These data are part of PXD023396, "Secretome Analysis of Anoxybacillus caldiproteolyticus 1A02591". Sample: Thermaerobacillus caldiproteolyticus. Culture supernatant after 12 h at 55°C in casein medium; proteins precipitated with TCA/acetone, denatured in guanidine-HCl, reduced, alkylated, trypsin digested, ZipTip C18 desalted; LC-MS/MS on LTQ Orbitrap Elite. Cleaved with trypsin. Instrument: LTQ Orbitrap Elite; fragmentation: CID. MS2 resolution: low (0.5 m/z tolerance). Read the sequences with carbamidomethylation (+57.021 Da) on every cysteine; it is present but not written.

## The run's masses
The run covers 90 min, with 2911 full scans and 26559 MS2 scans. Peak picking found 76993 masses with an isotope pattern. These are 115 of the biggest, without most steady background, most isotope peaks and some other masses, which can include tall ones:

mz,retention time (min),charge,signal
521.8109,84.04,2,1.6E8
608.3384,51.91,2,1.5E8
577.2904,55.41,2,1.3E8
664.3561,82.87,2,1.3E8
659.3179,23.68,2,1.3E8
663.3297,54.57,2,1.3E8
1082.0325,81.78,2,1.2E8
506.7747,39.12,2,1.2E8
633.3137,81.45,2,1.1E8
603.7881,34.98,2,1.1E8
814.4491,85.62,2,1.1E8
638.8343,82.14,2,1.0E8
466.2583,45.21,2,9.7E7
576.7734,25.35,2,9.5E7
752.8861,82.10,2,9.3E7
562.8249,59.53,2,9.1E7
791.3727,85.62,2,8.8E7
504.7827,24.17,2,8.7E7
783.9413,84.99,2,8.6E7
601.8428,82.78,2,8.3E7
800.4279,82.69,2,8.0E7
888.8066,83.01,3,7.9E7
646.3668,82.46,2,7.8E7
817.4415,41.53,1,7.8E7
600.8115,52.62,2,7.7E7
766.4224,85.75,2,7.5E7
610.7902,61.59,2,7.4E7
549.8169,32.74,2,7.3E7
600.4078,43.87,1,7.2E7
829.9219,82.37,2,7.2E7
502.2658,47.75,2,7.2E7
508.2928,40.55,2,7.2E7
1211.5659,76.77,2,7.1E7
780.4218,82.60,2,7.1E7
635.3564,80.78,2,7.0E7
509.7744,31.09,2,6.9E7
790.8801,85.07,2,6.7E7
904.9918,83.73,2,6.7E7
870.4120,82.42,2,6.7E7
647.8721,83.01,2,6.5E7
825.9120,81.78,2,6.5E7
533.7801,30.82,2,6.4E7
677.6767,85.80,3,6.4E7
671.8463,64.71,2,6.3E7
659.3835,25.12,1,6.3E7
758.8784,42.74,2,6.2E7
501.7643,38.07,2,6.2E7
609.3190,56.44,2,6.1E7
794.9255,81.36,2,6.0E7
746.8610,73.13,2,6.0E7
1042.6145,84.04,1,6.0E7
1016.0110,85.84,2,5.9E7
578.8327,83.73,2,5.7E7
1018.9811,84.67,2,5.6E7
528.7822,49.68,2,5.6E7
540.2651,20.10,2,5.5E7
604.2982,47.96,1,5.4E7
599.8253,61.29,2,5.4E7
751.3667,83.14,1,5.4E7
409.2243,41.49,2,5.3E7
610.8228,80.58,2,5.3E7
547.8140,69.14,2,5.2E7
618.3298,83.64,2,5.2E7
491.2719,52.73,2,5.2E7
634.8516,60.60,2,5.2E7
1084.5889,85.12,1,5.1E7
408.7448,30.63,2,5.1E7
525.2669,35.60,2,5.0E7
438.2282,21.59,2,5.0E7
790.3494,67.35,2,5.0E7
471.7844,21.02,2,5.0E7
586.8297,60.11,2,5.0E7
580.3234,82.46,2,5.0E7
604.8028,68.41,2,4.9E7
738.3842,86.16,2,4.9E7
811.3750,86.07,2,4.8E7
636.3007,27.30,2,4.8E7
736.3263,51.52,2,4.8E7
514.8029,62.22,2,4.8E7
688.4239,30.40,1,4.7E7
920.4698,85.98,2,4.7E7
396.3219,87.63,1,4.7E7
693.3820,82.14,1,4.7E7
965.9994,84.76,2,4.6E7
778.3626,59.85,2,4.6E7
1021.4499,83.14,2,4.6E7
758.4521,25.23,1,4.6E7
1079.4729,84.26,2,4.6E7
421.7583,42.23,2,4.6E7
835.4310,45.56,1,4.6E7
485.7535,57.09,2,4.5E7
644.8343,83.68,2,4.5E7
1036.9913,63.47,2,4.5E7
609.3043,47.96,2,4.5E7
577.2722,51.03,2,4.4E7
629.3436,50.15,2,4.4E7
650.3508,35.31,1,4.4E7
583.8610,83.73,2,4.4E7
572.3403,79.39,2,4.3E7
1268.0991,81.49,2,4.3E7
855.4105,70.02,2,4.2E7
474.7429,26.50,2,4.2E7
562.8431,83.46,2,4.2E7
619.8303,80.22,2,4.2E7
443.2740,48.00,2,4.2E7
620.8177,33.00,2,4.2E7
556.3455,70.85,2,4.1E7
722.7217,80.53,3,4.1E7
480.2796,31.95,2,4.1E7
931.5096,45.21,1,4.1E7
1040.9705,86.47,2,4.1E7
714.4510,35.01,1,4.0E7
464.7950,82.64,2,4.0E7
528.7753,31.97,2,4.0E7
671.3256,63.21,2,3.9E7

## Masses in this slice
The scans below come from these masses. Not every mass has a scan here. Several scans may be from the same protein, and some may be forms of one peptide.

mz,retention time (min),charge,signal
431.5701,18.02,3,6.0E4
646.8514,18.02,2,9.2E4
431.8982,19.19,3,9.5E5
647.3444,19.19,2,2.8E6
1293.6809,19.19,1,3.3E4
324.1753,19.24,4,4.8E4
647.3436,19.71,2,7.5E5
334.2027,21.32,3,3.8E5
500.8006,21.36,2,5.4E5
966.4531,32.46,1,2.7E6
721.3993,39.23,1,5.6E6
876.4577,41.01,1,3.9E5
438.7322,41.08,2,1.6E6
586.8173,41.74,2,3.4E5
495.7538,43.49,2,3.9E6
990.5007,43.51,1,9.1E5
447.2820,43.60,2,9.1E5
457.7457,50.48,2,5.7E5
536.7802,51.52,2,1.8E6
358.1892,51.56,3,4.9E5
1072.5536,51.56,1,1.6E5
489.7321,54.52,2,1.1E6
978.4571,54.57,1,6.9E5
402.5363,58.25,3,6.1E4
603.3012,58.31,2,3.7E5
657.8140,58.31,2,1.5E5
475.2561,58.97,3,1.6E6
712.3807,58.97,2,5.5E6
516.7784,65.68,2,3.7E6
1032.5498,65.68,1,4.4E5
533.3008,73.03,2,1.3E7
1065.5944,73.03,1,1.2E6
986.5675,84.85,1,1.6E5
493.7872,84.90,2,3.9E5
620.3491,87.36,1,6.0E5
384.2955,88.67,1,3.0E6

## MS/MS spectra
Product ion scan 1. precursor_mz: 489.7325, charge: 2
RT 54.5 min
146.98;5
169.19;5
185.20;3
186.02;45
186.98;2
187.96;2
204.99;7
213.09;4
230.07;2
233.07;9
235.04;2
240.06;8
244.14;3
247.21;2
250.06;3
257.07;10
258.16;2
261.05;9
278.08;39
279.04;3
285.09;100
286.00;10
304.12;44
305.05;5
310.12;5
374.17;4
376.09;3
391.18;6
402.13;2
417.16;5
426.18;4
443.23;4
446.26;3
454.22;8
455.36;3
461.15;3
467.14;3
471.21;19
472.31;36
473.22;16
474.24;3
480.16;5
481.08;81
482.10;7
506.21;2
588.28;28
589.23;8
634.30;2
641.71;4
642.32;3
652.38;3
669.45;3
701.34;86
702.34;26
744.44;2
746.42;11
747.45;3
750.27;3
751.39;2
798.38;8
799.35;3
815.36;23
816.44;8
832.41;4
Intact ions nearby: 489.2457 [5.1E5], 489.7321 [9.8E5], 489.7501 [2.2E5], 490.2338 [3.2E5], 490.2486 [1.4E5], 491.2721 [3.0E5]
Fragment assignments: y2 310.12; y3 473.22; y4 588.28; y5 701.34; y6 815.36; b2 278.08; b3 391.18; b4 506.21; b6 832.41; y6-NH3 798.38; b2-NH3 261.05; b3-NH3 374.17; a2 250.06; prec-H2O(2+) 481.08; y3 iso1 474.24; y4 iso1 589.23; y5 iso1 702.34; y6-NH3 iso1 799.35; y6 iso1 816.44
Possible peptides:
1. YNLDYYK (secure)

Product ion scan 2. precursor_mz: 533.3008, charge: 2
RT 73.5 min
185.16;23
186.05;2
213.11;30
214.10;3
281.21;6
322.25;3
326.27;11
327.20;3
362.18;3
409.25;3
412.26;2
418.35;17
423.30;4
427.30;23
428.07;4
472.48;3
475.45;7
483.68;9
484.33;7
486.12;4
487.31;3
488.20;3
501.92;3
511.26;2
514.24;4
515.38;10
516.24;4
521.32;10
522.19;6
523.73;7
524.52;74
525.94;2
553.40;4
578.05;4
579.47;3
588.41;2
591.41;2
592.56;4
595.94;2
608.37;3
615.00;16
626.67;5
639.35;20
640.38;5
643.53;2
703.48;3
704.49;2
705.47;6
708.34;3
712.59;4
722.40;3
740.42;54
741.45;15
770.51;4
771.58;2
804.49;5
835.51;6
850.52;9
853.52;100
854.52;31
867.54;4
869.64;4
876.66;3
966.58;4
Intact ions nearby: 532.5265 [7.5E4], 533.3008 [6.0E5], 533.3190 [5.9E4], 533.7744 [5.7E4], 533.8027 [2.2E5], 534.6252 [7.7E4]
Fragment assignments: y2 322.25; y3 423.30; y5 639.35; y6 740.42; y7 853.52; y8 966.58; y8(2+) 483.68; b2 213.11; b3 326.27; b4 427.30; b6 643.53; y6-H2O 722.40; y7-H2O 835.51; y7-H2O(2+) 418.35; b4-H2O 409.25; a2 185.16; prec-H2O(2+) 524.52; y5 iso1 640.38; y6 iso1 741.45; y7 iso1 854.52
Possible peptides:
1. VLLTDTTFR (secure)

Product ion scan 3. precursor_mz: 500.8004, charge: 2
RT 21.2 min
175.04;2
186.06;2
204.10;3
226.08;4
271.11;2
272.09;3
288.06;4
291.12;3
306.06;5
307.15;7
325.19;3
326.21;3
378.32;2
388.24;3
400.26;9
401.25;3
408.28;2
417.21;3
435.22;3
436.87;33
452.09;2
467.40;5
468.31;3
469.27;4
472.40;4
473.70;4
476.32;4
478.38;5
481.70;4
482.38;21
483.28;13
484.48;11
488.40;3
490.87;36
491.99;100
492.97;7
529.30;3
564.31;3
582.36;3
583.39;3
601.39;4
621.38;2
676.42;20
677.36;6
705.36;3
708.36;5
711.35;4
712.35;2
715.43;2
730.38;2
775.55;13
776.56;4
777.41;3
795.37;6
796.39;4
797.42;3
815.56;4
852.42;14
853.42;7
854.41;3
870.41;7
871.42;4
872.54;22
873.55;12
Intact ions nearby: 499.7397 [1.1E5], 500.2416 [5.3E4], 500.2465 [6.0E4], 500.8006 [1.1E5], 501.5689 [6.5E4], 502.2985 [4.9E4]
Fragment assignments: y3 400.26; y4 529.30; y5 676.42; y6 775.55; y7 872.54; y7(2+) 436.87; b3 325.19; b4 472.40; b5 601.39; prec-H2O(2+) 491.99; y3 iso1 401.25; y5 iso1 677.36; y6 iso1 776.56; y7 iso1 873.55
Possible peptides:
1. KPVFEKPR (secure)

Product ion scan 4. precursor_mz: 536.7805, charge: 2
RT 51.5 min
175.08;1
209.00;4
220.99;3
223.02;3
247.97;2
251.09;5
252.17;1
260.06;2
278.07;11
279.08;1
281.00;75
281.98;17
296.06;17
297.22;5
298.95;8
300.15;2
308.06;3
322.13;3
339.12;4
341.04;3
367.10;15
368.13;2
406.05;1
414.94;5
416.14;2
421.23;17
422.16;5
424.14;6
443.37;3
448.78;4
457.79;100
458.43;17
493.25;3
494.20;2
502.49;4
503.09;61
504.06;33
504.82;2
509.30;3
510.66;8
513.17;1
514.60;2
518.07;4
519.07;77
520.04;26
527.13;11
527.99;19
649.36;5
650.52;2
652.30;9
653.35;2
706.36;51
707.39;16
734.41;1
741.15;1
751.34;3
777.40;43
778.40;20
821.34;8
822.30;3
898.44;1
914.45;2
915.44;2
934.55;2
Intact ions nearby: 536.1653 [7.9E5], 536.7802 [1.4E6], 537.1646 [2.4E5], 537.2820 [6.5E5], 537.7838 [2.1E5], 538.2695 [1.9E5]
Fragment assignments: y1 175.08; y2 322.13; y3 421.23; y5 649.36; y6 706.36; y7 777.40; y8 914.45; y8(2+) 457.79; y9(2+) 493.25; b3 296.06; b4 367.10; b5 424.14; b7 652.30; b8 751.34; b9 898.44; b3-H2O 278.07; a4 339.12; a6 509.30; prec-H2O(2+) 527.99; b4 iso1 368.13; y3 iso1 422.16; y5 iso1 650.52; b7 iso1 653.35; y6 iso1 707.39; y7 iso1 778.40
Possible peptides:
1. SAHAGIDVFR (secure)

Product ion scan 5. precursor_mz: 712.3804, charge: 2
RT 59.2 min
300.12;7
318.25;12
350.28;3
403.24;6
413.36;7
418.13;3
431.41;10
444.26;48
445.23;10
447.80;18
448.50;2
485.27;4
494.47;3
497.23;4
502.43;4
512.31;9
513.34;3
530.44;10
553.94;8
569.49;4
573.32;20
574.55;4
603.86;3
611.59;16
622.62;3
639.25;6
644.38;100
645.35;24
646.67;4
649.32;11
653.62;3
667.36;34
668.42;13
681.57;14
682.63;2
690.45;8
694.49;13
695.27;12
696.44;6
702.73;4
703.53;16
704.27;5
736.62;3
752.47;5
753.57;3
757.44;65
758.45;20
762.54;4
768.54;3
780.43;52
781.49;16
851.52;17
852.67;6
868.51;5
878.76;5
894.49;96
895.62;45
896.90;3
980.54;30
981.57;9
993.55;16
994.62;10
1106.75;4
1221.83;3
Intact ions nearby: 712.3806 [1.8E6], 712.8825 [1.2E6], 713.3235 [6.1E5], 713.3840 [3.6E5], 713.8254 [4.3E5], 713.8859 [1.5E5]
Fragment assignments: y4 444.26; y5 573.32; y6 644.38; y7 757.44; y8 894.49; y8(2+) 447.80; y9 993.55; y10 1106.75; y10(2+) 553.94; y11(2+) 611.59; b3 318.25; b4 431.41; b5 530.44; b6 667.36; b7 780.43; b8 851.52; b9 980.54; b3-H2O 300.12; b4-H2O 413.36; b5-H2O 512.31; b6-H2O 649.32; b7-H2O 762.54; a4 403.24; a5 502.43; a7 752.47; prec-H2O(2+) 703.53; y4 iso1 445.23; b5-H2O iso1 513.34; y6 iso1 645.35; b6 iso1 668.42; y7 iso1 758.45; b7 iso1 781.49; b8 iso1 852.67; y8 iso1 895.62; b9 iso1 981.57; y9 iso1 994.62
Possible peptides:
1. TTDLVHIAEPTAR (secure)

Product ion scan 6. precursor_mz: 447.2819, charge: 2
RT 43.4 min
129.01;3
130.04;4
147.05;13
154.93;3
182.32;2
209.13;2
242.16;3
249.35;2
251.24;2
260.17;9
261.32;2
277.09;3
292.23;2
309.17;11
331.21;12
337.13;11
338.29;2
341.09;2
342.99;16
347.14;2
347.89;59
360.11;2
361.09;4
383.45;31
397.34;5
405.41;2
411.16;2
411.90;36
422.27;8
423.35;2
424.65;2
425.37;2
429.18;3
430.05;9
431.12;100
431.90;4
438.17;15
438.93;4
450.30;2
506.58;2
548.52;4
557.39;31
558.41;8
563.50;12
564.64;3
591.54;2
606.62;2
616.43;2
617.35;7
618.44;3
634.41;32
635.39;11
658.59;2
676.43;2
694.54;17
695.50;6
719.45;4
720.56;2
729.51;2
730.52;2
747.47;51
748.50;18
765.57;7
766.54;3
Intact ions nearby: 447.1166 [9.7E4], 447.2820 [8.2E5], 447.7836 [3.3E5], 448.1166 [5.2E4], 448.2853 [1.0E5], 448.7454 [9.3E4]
Fragment assignments: y1 147.05; y2 260.17; y3 331.21; y5 557.39; y6 694.54; y6(2+) 347.89; y7 765.57; y7(2+) 383.45; y8(2+) 411.90; b4 337.13; b5 450.30; b6 563.50; b7 634.41; b8 747.47; y1-NH3 130.04; y2-H2O 242.16; y6-H2O 676.43; b7-H2O 616.43; b8-H2O 729.51; a4 309.17; a5 422.27; a8 719.45; prec-H2O(2+) 438.17; y5 iso1 558.41; b6 iso1 564.64; b7 iso1 635.39; y6 iso1 695.50; y7 iso1 766.54
Possible peptides:
1. AGAHILAIK (secure)

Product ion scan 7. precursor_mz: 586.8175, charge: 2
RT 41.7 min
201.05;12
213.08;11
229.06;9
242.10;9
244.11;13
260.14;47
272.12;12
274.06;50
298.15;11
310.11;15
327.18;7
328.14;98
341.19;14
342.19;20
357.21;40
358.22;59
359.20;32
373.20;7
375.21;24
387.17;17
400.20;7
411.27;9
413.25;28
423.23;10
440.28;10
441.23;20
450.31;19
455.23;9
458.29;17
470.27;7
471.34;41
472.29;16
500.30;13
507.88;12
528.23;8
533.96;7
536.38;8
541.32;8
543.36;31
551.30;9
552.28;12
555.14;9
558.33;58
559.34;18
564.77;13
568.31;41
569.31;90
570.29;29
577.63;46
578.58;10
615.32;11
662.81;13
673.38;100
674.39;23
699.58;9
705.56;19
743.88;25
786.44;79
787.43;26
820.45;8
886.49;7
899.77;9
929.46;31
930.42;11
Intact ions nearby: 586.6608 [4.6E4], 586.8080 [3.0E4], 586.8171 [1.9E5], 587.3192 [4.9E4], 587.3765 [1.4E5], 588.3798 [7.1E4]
Fragment assignments: y2 244.11; y3 400.20; y4 471.34; y5 558.33; y6 673.38; y7 786.44; y8(2+) 450.31; y9(2+) 507.88; y10(2+) 536.38; b3 274.06; b4 387.17; b5 500.30; b6 615.32; b9 929.46; y5-NH3 541.32; prec-H2O(2+) 577.63; y4 iso1 472.29; y5 iso1 559.34; y6 iso1 674.39; y7 iso1 787.43; b9 iso1 930.42
Possible peptides:
1. TGDILDSARPK (secure)

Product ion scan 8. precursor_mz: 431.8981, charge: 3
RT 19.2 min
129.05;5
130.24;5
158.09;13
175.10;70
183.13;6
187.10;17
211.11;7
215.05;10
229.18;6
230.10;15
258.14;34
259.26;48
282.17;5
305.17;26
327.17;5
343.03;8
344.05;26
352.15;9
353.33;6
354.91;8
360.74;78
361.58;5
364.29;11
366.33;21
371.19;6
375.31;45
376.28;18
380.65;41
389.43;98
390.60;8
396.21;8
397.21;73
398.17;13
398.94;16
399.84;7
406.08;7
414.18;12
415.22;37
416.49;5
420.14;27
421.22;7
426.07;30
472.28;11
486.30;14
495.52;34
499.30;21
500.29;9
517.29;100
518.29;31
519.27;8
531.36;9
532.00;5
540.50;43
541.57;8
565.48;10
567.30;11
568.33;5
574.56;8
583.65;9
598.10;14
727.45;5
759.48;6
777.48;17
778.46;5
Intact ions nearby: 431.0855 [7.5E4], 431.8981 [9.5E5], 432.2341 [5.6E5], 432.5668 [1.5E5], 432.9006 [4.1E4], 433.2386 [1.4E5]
Fragment assignments: y3 305.17; y4 420.14; y5 517.29; y5(2+) 259.26; y7 727.45; y7(2+) 364.29; y10(2+) 540.50; y10(3+) 360.74; y11(2+) 598.10; b2 215.05; b3 352.15; b5 567.30; b7 777.48; b7(2+) 389.43; b9(2+) 495.52; b11(2+) 574.56; y1-H2O 129.05; y2-H2O 230.10; y5-H2O 499.30; b7-H2O 759.48; b9-H2O(2+) 486.30; b11-H2O(2+) 565.48; a2 187.10; prec-H2O(3+) 426.07; y5-H2O iso1 500.29; y5 iso1 518.29; b5 iso1 568.33; b7 iso1 778.46
Possible peptides:
1. VDHSKPIPN(deam)GTK (secure)

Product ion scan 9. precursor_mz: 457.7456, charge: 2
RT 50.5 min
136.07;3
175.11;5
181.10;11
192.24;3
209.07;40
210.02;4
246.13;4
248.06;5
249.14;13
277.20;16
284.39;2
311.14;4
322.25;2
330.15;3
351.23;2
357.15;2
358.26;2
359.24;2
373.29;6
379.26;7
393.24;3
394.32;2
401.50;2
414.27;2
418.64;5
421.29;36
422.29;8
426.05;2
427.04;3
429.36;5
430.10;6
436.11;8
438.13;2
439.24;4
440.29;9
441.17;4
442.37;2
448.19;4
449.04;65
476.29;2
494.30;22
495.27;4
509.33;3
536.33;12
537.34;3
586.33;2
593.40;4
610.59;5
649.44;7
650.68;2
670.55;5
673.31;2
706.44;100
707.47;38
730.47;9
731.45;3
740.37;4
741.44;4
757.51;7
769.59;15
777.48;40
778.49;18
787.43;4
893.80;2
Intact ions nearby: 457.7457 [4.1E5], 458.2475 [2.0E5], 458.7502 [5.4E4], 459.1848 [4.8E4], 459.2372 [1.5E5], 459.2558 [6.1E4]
Against scan 4, this peptide measures about 158.07 Da lighter. The peaks in common include scan 4's y1, y2, y3, y5, y6 and y7. Moved by the same mass: scan 4's b4 to 209.07 (b2 here), b7 to 494.30 (b5 here), b8 to 593.40 (b6 here), b9 to 740.37 (b7 here).
Fragment assignments: y1 175.11; y2 322.25; y3 421.29; y4 536.33; y5 649.44; y6 706.44; y7 777.48; b2 209.07; b4 379.26; b5 494.30; b6 593.40; b7 740.37; b3-NH3 249.14; b5-H2O 476.29; a2 181.10; prec-H2O(2+) 449.04; y3 iso1 422.29; b5 iso1 495.27; y4 iso1 537.34; y6 iso1 707.47; y7 iso1 778.49
Possible peptides:
1. HAGIDVFR (secure)

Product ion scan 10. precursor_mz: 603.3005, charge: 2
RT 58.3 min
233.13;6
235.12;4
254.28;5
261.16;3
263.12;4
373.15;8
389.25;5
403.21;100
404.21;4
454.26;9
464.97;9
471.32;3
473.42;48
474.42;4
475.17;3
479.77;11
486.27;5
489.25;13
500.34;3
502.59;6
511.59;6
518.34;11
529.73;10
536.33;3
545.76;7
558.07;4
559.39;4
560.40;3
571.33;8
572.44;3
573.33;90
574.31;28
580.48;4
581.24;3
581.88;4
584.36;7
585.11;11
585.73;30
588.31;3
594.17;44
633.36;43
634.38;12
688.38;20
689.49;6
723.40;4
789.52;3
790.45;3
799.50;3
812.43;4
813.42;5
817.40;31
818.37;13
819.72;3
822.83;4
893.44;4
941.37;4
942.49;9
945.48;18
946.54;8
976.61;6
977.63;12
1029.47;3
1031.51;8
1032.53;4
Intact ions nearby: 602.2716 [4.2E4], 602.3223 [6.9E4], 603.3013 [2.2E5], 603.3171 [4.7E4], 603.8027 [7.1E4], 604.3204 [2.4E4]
Fragment assignments: y4 573.33; y5 688.38; y6 817.40; y7 945.48; y7(2+) 473.42; y8(2+) 529.73; b2 261.16; b3 389.25; b4 518.34; b5 633.36; b8 1031.51; b4-H2O 500.34; a2 233.13; prec-H2O(2+) 594.17; y4 iso1 574.31; b5 iso1 634.38; y5 iso1 689.49; y6 iso1 818.37; y7 iso1 946.54; b8 iso1 1032.53
Possible peptides:
1. FLKEDPWDR (secure)

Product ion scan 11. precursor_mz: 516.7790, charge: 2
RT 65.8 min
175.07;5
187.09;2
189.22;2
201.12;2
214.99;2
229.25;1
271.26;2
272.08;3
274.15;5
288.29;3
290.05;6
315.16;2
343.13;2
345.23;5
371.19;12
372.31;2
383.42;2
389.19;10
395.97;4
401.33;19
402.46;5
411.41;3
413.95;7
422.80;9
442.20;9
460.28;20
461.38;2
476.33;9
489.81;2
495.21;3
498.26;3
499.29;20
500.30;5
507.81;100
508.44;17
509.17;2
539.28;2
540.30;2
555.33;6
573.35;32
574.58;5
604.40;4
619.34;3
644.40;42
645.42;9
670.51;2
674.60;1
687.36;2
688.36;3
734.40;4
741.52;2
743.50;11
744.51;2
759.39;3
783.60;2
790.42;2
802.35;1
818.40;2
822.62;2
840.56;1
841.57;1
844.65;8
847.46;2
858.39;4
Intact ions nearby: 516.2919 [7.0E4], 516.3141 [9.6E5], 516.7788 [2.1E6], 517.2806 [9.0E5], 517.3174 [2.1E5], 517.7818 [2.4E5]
Fragment assignments: y1 175.07; y2 274.15; y3 345.23; y5 573.35; y6 644.40; y7 743.50; y8 844.65; y8(2+) 422.80; b2 189.22; b3 290.05; b4 389.19; b7 688.36; b8 759.39; b9 858.39; b3-H2O 272.08; b4-H2O 371.19; b5-H2O 442.20; y4 or b5 460.28; prec-H2O(2+) 507.81; b4-H2O iso1 372.31; y6 iso1 645.42; y7 iso1 744.51
Possible peptides:
1. GMTVAIDAVR (secure)

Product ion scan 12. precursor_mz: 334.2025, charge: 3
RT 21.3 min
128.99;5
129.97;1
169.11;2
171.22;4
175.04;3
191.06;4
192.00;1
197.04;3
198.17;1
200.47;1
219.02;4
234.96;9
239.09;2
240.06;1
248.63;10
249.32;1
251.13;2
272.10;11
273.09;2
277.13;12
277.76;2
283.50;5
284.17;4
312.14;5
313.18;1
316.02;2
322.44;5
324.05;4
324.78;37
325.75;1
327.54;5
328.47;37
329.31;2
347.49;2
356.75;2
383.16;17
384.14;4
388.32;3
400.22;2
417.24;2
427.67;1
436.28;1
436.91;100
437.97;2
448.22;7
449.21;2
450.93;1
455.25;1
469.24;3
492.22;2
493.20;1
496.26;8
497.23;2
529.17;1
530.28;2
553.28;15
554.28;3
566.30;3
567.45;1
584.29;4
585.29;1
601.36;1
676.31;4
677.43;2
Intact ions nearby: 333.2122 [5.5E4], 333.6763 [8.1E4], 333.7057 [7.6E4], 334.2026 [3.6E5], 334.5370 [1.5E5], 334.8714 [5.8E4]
Fragment assignments: y1 175.04; y2 272.10; y5 676.31; y6(2+) 388.32; y7(2+) 436.91; y3-NH3 383.16; prec-H2O(3+) 328.47; y3-NH3 iso1 384.14; y5 iso1 677.43
Possible peptides:
1. KPVFEKPR (secure)

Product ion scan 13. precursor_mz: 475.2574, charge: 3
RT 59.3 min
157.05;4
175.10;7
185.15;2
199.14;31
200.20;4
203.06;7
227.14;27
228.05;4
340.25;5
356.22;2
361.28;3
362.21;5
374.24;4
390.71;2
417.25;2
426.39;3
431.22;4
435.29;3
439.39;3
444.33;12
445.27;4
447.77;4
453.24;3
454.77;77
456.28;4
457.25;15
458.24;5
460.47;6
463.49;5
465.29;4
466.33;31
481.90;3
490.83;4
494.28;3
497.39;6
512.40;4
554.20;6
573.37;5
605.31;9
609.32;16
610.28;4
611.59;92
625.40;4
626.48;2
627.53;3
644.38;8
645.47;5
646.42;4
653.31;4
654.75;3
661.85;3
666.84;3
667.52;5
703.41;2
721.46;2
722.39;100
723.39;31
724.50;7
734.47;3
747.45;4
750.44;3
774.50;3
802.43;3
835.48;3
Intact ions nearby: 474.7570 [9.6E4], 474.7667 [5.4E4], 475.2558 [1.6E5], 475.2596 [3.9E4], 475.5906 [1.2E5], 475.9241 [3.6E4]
Same neutral mass as scan 5, in a different charge state and at about the same time. The peaks in common include that scan's b4, y4, y5, y6, y8(2+) and y11(2+).
Fragment assignments: y4 444.33; y5 573.37; y6 644.38; y8(2+) 447.77; y9(2+) 497.39; y11(2+) 611.59; b2 203.06; b4 431.22; b9(2+) 490.83; b12(2+) 625.40; b2-H2O 185.15; y4 iso1 445.27
Possible peptides:
1. TTDLVHIAEPTAR (secure)

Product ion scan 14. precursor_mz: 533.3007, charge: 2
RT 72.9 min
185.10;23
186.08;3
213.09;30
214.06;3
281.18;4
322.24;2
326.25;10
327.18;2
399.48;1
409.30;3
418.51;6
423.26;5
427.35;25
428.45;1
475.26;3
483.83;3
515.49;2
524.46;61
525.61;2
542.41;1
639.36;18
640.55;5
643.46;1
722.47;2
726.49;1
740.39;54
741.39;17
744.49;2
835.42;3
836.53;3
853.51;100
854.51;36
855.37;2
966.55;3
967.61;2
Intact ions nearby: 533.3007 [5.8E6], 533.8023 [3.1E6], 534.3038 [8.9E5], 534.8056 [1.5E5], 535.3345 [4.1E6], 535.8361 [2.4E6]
The same precursor as scan 2. The peaks in common include that scan's b6, y2, y3, y5, y6, y7, y8 and y8(2+).
Fragment assignments: y2 322.24; y3 423.26; y5 639.36; y6 740.39; y7 853.51; y8 966.55; y8(2+) 483.83; b2 213.09; b3 326.25; b4 427.35; b5 542.41; b6 643.46; b7 744.49; y7-H2O 835.42; b4-H2O 409.30; b7-H2O 726.49; a2 185.10; b4 iso1 428.45; y5 iso1 640.55; y6 iso1 741.39; y7 iso1 854.51; y8 iso1 967.61
Possible peptides:
1. VLLTDTTFR (secure)

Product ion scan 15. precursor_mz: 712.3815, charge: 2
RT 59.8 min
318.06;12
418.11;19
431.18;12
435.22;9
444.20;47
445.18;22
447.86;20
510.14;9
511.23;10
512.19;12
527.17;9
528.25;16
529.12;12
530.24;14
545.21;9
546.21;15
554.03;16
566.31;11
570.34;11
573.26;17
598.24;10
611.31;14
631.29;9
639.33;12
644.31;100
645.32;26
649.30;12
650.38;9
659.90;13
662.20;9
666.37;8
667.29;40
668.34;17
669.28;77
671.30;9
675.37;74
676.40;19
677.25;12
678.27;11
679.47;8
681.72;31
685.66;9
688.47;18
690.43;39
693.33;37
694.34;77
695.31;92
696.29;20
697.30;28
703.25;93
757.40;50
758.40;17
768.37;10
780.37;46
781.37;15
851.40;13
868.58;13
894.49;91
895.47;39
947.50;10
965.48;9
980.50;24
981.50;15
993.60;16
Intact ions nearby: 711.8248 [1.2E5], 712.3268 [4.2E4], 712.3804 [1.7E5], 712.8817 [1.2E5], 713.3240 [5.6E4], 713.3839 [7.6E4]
Same neutral mass as scan 13, in a different charge state and at about the same time. The peaks in common include scan 13's b4, y4, y5, y6, y8(2+) and y11(2+).
Fragment assignments: y4 444.20; y5 573.26; y6 644.31; y7 757.40; y8 894.49; y8(2+) 447.86; y9 993.60; y10(2+) 554.03; y11(2+) 611.31; b3 318.06; b4 431.18; b5 530.24; b6 667.29; b7 780.37; b8 851.40; b9 980.50; b5-H2O 512.19; b6-H2O 649.30; prec-H2O(2+) 703.25; y6 iso1 645.32; b6 iso1 668.34; y7 iso1 758.40; b7 iso1 781.37; y8 iso1 895.47; b9 iso1 981.50
Possible peptides:
1. TTDLVHIAEPTAR (secure)

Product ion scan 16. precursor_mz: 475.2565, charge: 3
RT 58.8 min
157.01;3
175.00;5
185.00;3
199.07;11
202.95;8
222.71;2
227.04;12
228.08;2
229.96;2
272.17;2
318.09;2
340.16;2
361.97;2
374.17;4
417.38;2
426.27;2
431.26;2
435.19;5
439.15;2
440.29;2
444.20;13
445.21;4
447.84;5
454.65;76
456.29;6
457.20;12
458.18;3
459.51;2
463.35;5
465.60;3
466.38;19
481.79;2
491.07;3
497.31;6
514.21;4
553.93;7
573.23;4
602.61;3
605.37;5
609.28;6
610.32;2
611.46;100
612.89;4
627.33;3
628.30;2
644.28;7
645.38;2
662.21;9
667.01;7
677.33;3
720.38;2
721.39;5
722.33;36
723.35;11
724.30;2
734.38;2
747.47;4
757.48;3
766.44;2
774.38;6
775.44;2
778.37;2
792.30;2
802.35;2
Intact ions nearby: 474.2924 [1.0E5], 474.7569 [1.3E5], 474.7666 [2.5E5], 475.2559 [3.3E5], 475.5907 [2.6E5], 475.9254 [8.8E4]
The same neutral mass as scan 15, in a different charge state. Recurring here: that scan's y4, y5, y6, y8(2+) and y11(2+).
Fragment assignments: y4 444.20; y5 573.23; y6 644.28; y8(2+) 447.84; y9(2+) 497.31; y11(2+) 611.46; y12(2+) 662.21; b2 202.95; y1-H2O 157.01; b2-H2O 185.00; y4 iso1 445.21; y6 iso1 645.38
Possible peptides:
1. TTDLVHIAEPTAR (secure)

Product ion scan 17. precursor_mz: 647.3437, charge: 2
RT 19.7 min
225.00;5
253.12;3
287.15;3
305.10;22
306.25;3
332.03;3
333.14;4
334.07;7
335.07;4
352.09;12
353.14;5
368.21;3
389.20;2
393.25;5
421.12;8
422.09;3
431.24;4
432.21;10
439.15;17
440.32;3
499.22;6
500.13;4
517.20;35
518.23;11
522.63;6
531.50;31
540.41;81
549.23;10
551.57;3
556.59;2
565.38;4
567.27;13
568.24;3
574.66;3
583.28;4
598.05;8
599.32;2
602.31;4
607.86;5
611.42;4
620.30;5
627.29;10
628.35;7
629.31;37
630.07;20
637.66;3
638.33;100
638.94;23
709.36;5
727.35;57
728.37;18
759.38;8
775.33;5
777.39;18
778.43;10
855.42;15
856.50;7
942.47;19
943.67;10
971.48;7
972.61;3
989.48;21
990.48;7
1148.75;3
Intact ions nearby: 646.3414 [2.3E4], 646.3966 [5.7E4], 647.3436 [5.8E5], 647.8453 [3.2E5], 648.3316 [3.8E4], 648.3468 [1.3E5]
The same neutral mass as scan 8, in a different charge state and at about the same time. Recurring here: scan 8's b3, b5, b7, y3, y5, y7 and y10(2+).
Fragment assignments: y3 305.10; y5 517.20; y7 727.35; y8 855.42; y9 942.47; y10(2+) 540.41; b3 352.09; b4 439.15; b5 567.27; b7 777.39; b9 989.48; y3-H2O 287.15; y5-H2O 499.22; y7-H2O 709.36; y10-H2O(2+) 531.50; b3-H2O 334.07; b4-H2O 421.12; b5-H2O 549.23; b7-H2O 759.38; b9-H2O 971.48; prec-H2O(2+) 638.33; b4 iso1 440.32; y5 iso1 518.23; b5 iso1 568.24; y7 iso1 728.37; b7 iso1 778.43; y9 iso1 943.67; b9-H2O iso1 972.61; b9 iso1 990.48
Possible peptides:
1. VDHSKPIPN(deam)GTK (secure)

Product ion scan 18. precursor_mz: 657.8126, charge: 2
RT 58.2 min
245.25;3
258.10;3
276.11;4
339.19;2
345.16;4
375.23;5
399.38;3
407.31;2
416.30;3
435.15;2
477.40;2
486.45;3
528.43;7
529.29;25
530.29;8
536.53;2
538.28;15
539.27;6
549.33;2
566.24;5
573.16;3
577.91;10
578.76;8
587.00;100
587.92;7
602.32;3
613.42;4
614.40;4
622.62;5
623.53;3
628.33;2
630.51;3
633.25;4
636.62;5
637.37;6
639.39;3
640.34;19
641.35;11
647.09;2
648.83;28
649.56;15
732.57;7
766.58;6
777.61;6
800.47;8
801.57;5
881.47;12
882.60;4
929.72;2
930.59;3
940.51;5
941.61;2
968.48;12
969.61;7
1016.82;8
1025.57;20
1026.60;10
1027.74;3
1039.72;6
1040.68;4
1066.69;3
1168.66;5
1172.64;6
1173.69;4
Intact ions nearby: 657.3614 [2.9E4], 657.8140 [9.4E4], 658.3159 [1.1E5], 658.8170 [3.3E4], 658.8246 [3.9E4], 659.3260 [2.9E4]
Fragment assignments: y2 276.11; y3 375.23; y4 538.28; y5 637.37; y6 766.58; y7 881.47; y8 968.48; y9 1025.57; y10 1172.64; y10(2+) 587.00; b6 549.33; b8 777.61; b9 940.51; b10 1039.72; b11 1168.66; y10-H2O(2+) 577.91; b5-H2O 416.30; prec-H2O(2+) 648.83; y4 iso1 539.27; y7 iso1 882.60; b9 iso1 941.61; y8 iso1 969.61; y9 iso1 1026.60; b10 iso1 1040.68; y10 iso1 1173.69
Possible peptides:
1. AAFGSDEVYVEK (secure)

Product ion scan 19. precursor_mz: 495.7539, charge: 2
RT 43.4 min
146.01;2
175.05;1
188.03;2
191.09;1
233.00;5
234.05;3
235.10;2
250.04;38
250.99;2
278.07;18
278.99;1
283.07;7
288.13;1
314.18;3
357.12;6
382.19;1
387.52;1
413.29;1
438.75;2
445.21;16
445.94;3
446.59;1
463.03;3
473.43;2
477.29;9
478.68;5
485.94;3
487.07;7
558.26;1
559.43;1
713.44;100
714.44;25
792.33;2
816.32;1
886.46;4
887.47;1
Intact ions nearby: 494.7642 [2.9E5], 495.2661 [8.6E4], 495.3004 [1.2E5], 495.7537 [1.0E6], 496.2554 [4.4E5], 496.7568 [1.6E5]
Fragment assignments: y6 713.44; b2 278.07; b3-H2O 357.12; a2 250.04; y6 iso1 714.44
Possible peptides:
1. NYPDNVIR (secure)

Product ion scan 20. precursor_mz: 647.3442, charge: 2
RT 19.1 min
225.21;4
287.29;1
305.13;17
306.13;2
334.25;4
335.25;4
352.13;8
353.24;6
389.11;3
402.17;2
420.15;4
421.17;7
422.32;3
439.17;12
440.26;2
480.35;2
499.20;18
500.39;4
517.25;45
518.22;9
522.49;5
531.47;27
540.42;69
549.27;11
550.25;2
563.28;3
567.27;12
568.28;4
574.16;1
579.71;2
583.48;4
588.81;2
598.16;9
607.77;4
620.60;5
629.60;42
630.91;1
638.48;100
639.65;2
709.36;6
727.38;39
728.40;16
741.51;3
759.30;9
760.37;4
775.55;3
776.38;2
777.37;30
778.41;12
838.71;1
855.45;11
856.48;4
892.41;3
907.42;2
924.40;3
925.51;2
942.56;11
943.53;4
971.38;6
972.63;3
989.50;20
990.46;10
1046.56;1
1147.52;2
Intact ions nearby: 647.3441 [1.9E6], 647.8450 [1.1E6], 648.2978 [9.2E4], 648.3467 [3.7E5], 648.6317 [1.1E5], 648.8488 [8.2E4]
The same precursor as scan 17. Shared peaks include scan 17's b7, b9, y3, y5, y7, y8, y9 and y10(2+).
Fragment assignments: y3 305.13; y4 420.15; y5 517.25; y7 727.38; y8 855.45; y9 942.56; y10(2+) 540.42; y11(2+) 598.16; b3 352.13; b4 439.17; b5 567.27; b7 777.37; b9 989.50; b10 1046.56; b11 1147.52; y4-H2O 402.17; y5-H2O 499.20; y7-H2O 709.36; y9-H2O 924.40; y10-H2O(2+) 531.47; b3-H2O 334.25; b4-H2O 421.17; b5-H2O 549.27; b7-H2O 759.30; b9-H2O 971.38; prec-H2O(2+) 638.48; b4-H2O iso1 422.32; b4 iso1 440.26; y5-H2O iso1 500.39; y5 iso1 518.22; b5 iso1 568.28; y7 iso1 728.40; b7 iso1 778.41; y9 iso1 943.53; b9 iso1 990.46
Possible peptides:
1. VDHSKPIPN(deam)GTK (secure)

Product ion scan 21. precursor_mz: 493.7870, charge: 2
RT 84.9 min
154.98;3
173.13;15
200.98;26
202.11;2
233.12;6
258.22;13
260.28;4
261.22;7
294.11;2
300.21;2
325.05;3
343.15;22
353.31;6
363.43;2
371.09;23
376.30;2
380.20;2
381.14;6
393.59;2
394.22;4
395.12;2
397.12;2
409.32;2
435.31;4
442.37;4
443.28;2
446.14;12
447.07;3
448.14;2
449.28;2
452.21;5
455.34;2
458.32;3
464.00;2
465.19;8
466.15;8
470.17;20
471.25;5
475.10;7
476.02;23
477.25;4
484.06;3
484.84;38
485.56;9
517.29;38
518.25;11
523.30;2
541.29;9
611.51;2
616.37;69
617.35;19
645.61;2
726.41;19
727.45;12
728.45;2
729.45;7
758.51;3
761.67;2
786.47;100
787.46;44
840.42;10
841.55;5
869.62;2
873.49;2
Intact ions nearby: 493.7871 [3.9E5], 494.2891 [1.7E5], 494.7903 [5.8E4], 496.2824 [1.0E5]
Fragment assignments: y2 260.28; y3 446.14; y4 517.29; y5 616.37; y6 729.45; y7 786.47; b2 200.98; b3 258.22; b4 371.09; b5 470.17; b6 541.29; b8 840.42; b5-H2O 452.21; b6-H2O 523.30; a2 173.13; a4 343.15; prec-H2O(2+) 484.84; y3 iso1 447.07; b5 iso1 471.25; y4 iso1 518.25; y5 iso1 617.35; y7 iso1 787.46; b8 iso1 841.55
Possible peptides:
1. AEGLVAWIK (secure)

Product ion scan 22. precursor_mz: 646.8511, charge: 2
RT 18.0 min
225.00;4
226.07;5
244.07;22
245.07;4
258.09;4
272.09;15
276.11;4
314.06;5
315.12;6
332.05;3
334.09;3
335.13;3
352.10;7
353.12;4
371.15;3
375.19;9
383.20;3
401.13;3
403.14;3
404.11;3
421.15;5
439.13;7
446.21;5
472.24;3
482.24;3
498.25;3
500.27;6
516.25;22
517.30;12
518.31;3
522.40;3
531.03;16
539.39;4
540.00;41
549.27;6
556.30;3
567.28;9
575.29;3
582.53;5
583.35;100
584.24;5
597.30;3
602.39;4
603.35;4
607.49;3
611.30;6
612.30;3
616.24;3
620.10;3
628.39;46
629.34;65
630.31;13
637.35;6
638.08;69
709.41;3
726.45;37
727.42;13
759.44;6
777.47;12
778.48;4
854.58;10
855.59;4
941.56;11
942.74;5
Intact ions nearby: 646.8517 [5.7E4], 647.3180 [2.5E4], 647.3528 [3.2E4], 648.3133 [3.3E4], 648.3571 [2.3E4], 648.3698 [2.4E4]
Against scan 8, the neutral mass is about 0.98 Da lighter. Shared peaks include that scan's b3, b5 and b7.
Fragment assignments: y5 516.25; y6 629.34; y7 726.45; y8 854.58; y9 941.56; y10(2+) 540.00; b3 352.10; b4 439.13; b5 567.28; b7 777.47; y5-H2O 498.25; y6-H2O 611.30; y7-NH3 709.41; y10-H2O(2+) 531.03; b3-H2O 334.09; b4-H2O 421.15; b5-H2O 549.27; b7-H2O 759.44; prec-H2O(2+) 638.08; y6 iso1 630.31; y7 iso1 727.42; b7 iso1 778.48; y8 iso1 855.59; y9 iso1 942.74
Possible peptides:
1. VDHSKPIPNGTK (secure)

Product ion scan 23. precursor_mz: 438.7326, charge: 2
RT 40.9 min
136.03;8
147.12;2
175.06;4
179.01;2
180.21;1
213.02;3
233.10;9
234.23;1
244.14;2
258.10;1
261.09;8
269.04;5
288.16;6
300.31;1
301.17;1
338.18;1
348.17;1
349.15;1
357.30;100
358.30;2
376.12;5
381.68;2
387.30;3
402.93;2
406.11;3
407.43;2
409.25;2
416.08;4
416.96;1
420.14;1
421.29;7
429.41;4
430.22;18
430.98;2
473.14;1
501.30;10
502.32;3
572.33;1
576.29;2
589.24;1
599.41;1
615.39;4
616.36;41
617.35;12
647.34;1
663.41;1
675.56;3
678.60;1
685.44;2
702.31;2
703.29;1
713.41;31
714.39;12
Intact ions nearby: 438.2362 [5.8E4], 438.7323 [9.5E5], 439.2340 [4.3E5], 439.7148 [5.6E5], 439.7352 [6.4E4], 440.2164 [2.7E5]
Fragment assignments: y1 175.06; y2 288.16; y3 387.30; y4 501.30; y5 616.36; y6 713.41; y6(2+) 357.30; b2 261.09; b3 376.12; b6 702.31; a2 233.10; y4 iso1 502.32; y5 iso1 617.35; b6 iso1 703.29; y6 iso1 714.39
Possible peptides:
1. YPDNVIR (secure)

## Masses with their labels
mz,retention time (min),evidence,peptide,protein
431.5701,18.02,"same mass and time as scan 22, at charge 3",VDHSKPIPNGTK,Pyruvate carboxylase (A0A7V9Z4Z8)
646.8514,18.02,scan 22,VDHSKPIPNGTK,Pyruvate carboxylase (A0A7V9Z4Z8)
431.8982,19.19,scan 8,VDHSKPIPN(deam)GTK,Pyruvate carboxylase (A0A7V9Z4Z8)
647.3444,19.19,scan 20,VDHSKPIPN(deam)GTK,Pyruvate carboxylase (A0A7V9Z4Z8)
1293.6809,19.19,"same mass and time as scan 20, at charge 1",VDHSKPIPN(deam)GTK,Pyruvate carboxylase (A0A7V9Z4Z8)
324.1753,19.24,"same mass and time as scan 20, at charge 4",VDHSKPIPN(deam)GTK,Pyruvate carboxylase (A0A7V9Z4Z8)
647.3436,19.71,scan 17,VDHSKPIPN(deam)GTK,Pyruvate carboxylase (A0A7V9Z4Z8)
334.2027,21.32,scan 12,KPVFEKPR,Pyruvate carboxylase (A0A7V9Z4Z8)
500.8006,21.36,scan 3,KPVFEKPR,Pyruvate carboxylase (A0A7V9Z4Z8)
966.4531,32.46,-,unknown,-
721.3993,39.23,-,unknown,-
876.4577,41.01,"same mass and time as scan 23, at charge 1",YPDNVIR,Pyruvate carboxylase (A0A7V9Z4Z8)
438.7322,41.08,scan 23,YPDNVIR,Pyruvate carboxylase (A0A7V9Z4Z8)
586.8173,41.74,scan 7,TGDILDSARPK,Pyruvate carboxylase (A0A7V9Z4Z8)
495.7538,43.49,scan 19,NYPDNVIR,Pyruvate carboxylase (A0A7V9Z4Z8)
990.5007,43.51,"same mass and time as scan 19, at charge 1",NYPDNVIR,Pyruvate carboxylase (A0A7V9Z4Z8)
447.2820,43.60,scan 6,AGAHILAIK,Pyruvate carboxylase (A0A7V9Z4Z8)
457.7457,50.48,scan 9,HAGIDVFR,Pyruvate carboxylase (A0A7V9Z4Z8)
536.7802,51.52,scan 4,SAHAGIDVFR,Pyruvate carboxylase (A0A7V9Z4Z8)
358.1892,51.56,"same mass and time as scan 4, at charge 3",SAHAGIDVFR,Pyruvate carboxylase (A0A7V9Z4Z8)
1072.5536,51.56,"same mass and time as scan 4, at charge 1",SAHAGIDVFR,Pyruvate carboxylase (A0A7V9Z4Z8)
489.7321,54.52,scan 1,YNLDYYK,Pyruvate carboxylase (A0A7V9Z4Z8)
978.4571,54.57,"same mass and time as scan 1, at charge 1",YNLDYYK,Pyruvate carboxylase (A0A7V9Z4Z8)
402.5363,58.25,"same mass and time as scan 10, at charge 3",FLKEDPWDR,Pyruvate carboxylase (A0A7V9Z4Z8)
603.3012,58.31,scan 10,FLKEDPWDR,Pyruvate carboxylase (A0A7V9Z4Z8)
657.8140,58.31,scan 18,AAFGSDEVYVEK,Pyruvate carboxylase (A0A7V9Z4Z8)
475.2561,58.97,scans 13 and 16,TTDLVHIAEPTAR,Pyruvate carboxylase (A0A7V9Z4Z8)
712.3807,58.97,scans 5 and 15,TTDLVHIAEPTAR,Pyruvate carboxylase (A0A7V9Z4Z8)
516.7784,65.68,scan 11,GMTVAIDAVR,Pyruvate carboxylase (A0A7V9Z4Z8)
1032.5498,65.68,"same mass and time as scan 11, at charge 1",GMTVAIDAVR,Pyruvate carboxylase (A0A7V9Z4Z8)
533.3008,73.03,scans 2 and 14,VLLTDTTFR,Pyruvate carboxylase (A0A7V9Z4Z8)
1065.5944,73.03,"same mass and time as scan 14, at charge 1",VLLTDTTFR,Pyruvate carboxylase (A0A7V9Z4Z8)
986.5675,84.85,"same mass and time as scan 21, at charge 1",AEGLVAWIK,Pyruvate carboxylase (A0A7V9Z4Z8)
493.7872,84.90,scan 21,AEGLVAWIK,Pyruvate carboxylase (A0A7V9Z4Z8)
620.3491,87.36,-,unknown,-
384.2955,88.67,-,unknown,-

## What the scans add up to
- Scans 1, 2, 3, 4, 5, 6, 7, 8, 9, 10, 11, 12, 13, 14, 15, 16, 17, 18, 19, 20, 21, 22 and 23: 15 peptides of Pyruvate carboxylase (HNR31_000896, A0A7V9Z4Z8, Thermaerobacillus caldiproteolyticus). These scans cover residues 195-206, 491-498, 502-513, 521-529, 534-542, 555-567, 589-597, 624-631, 637-646, 656-665, 678-695 and 704-712 of its 1147 residues.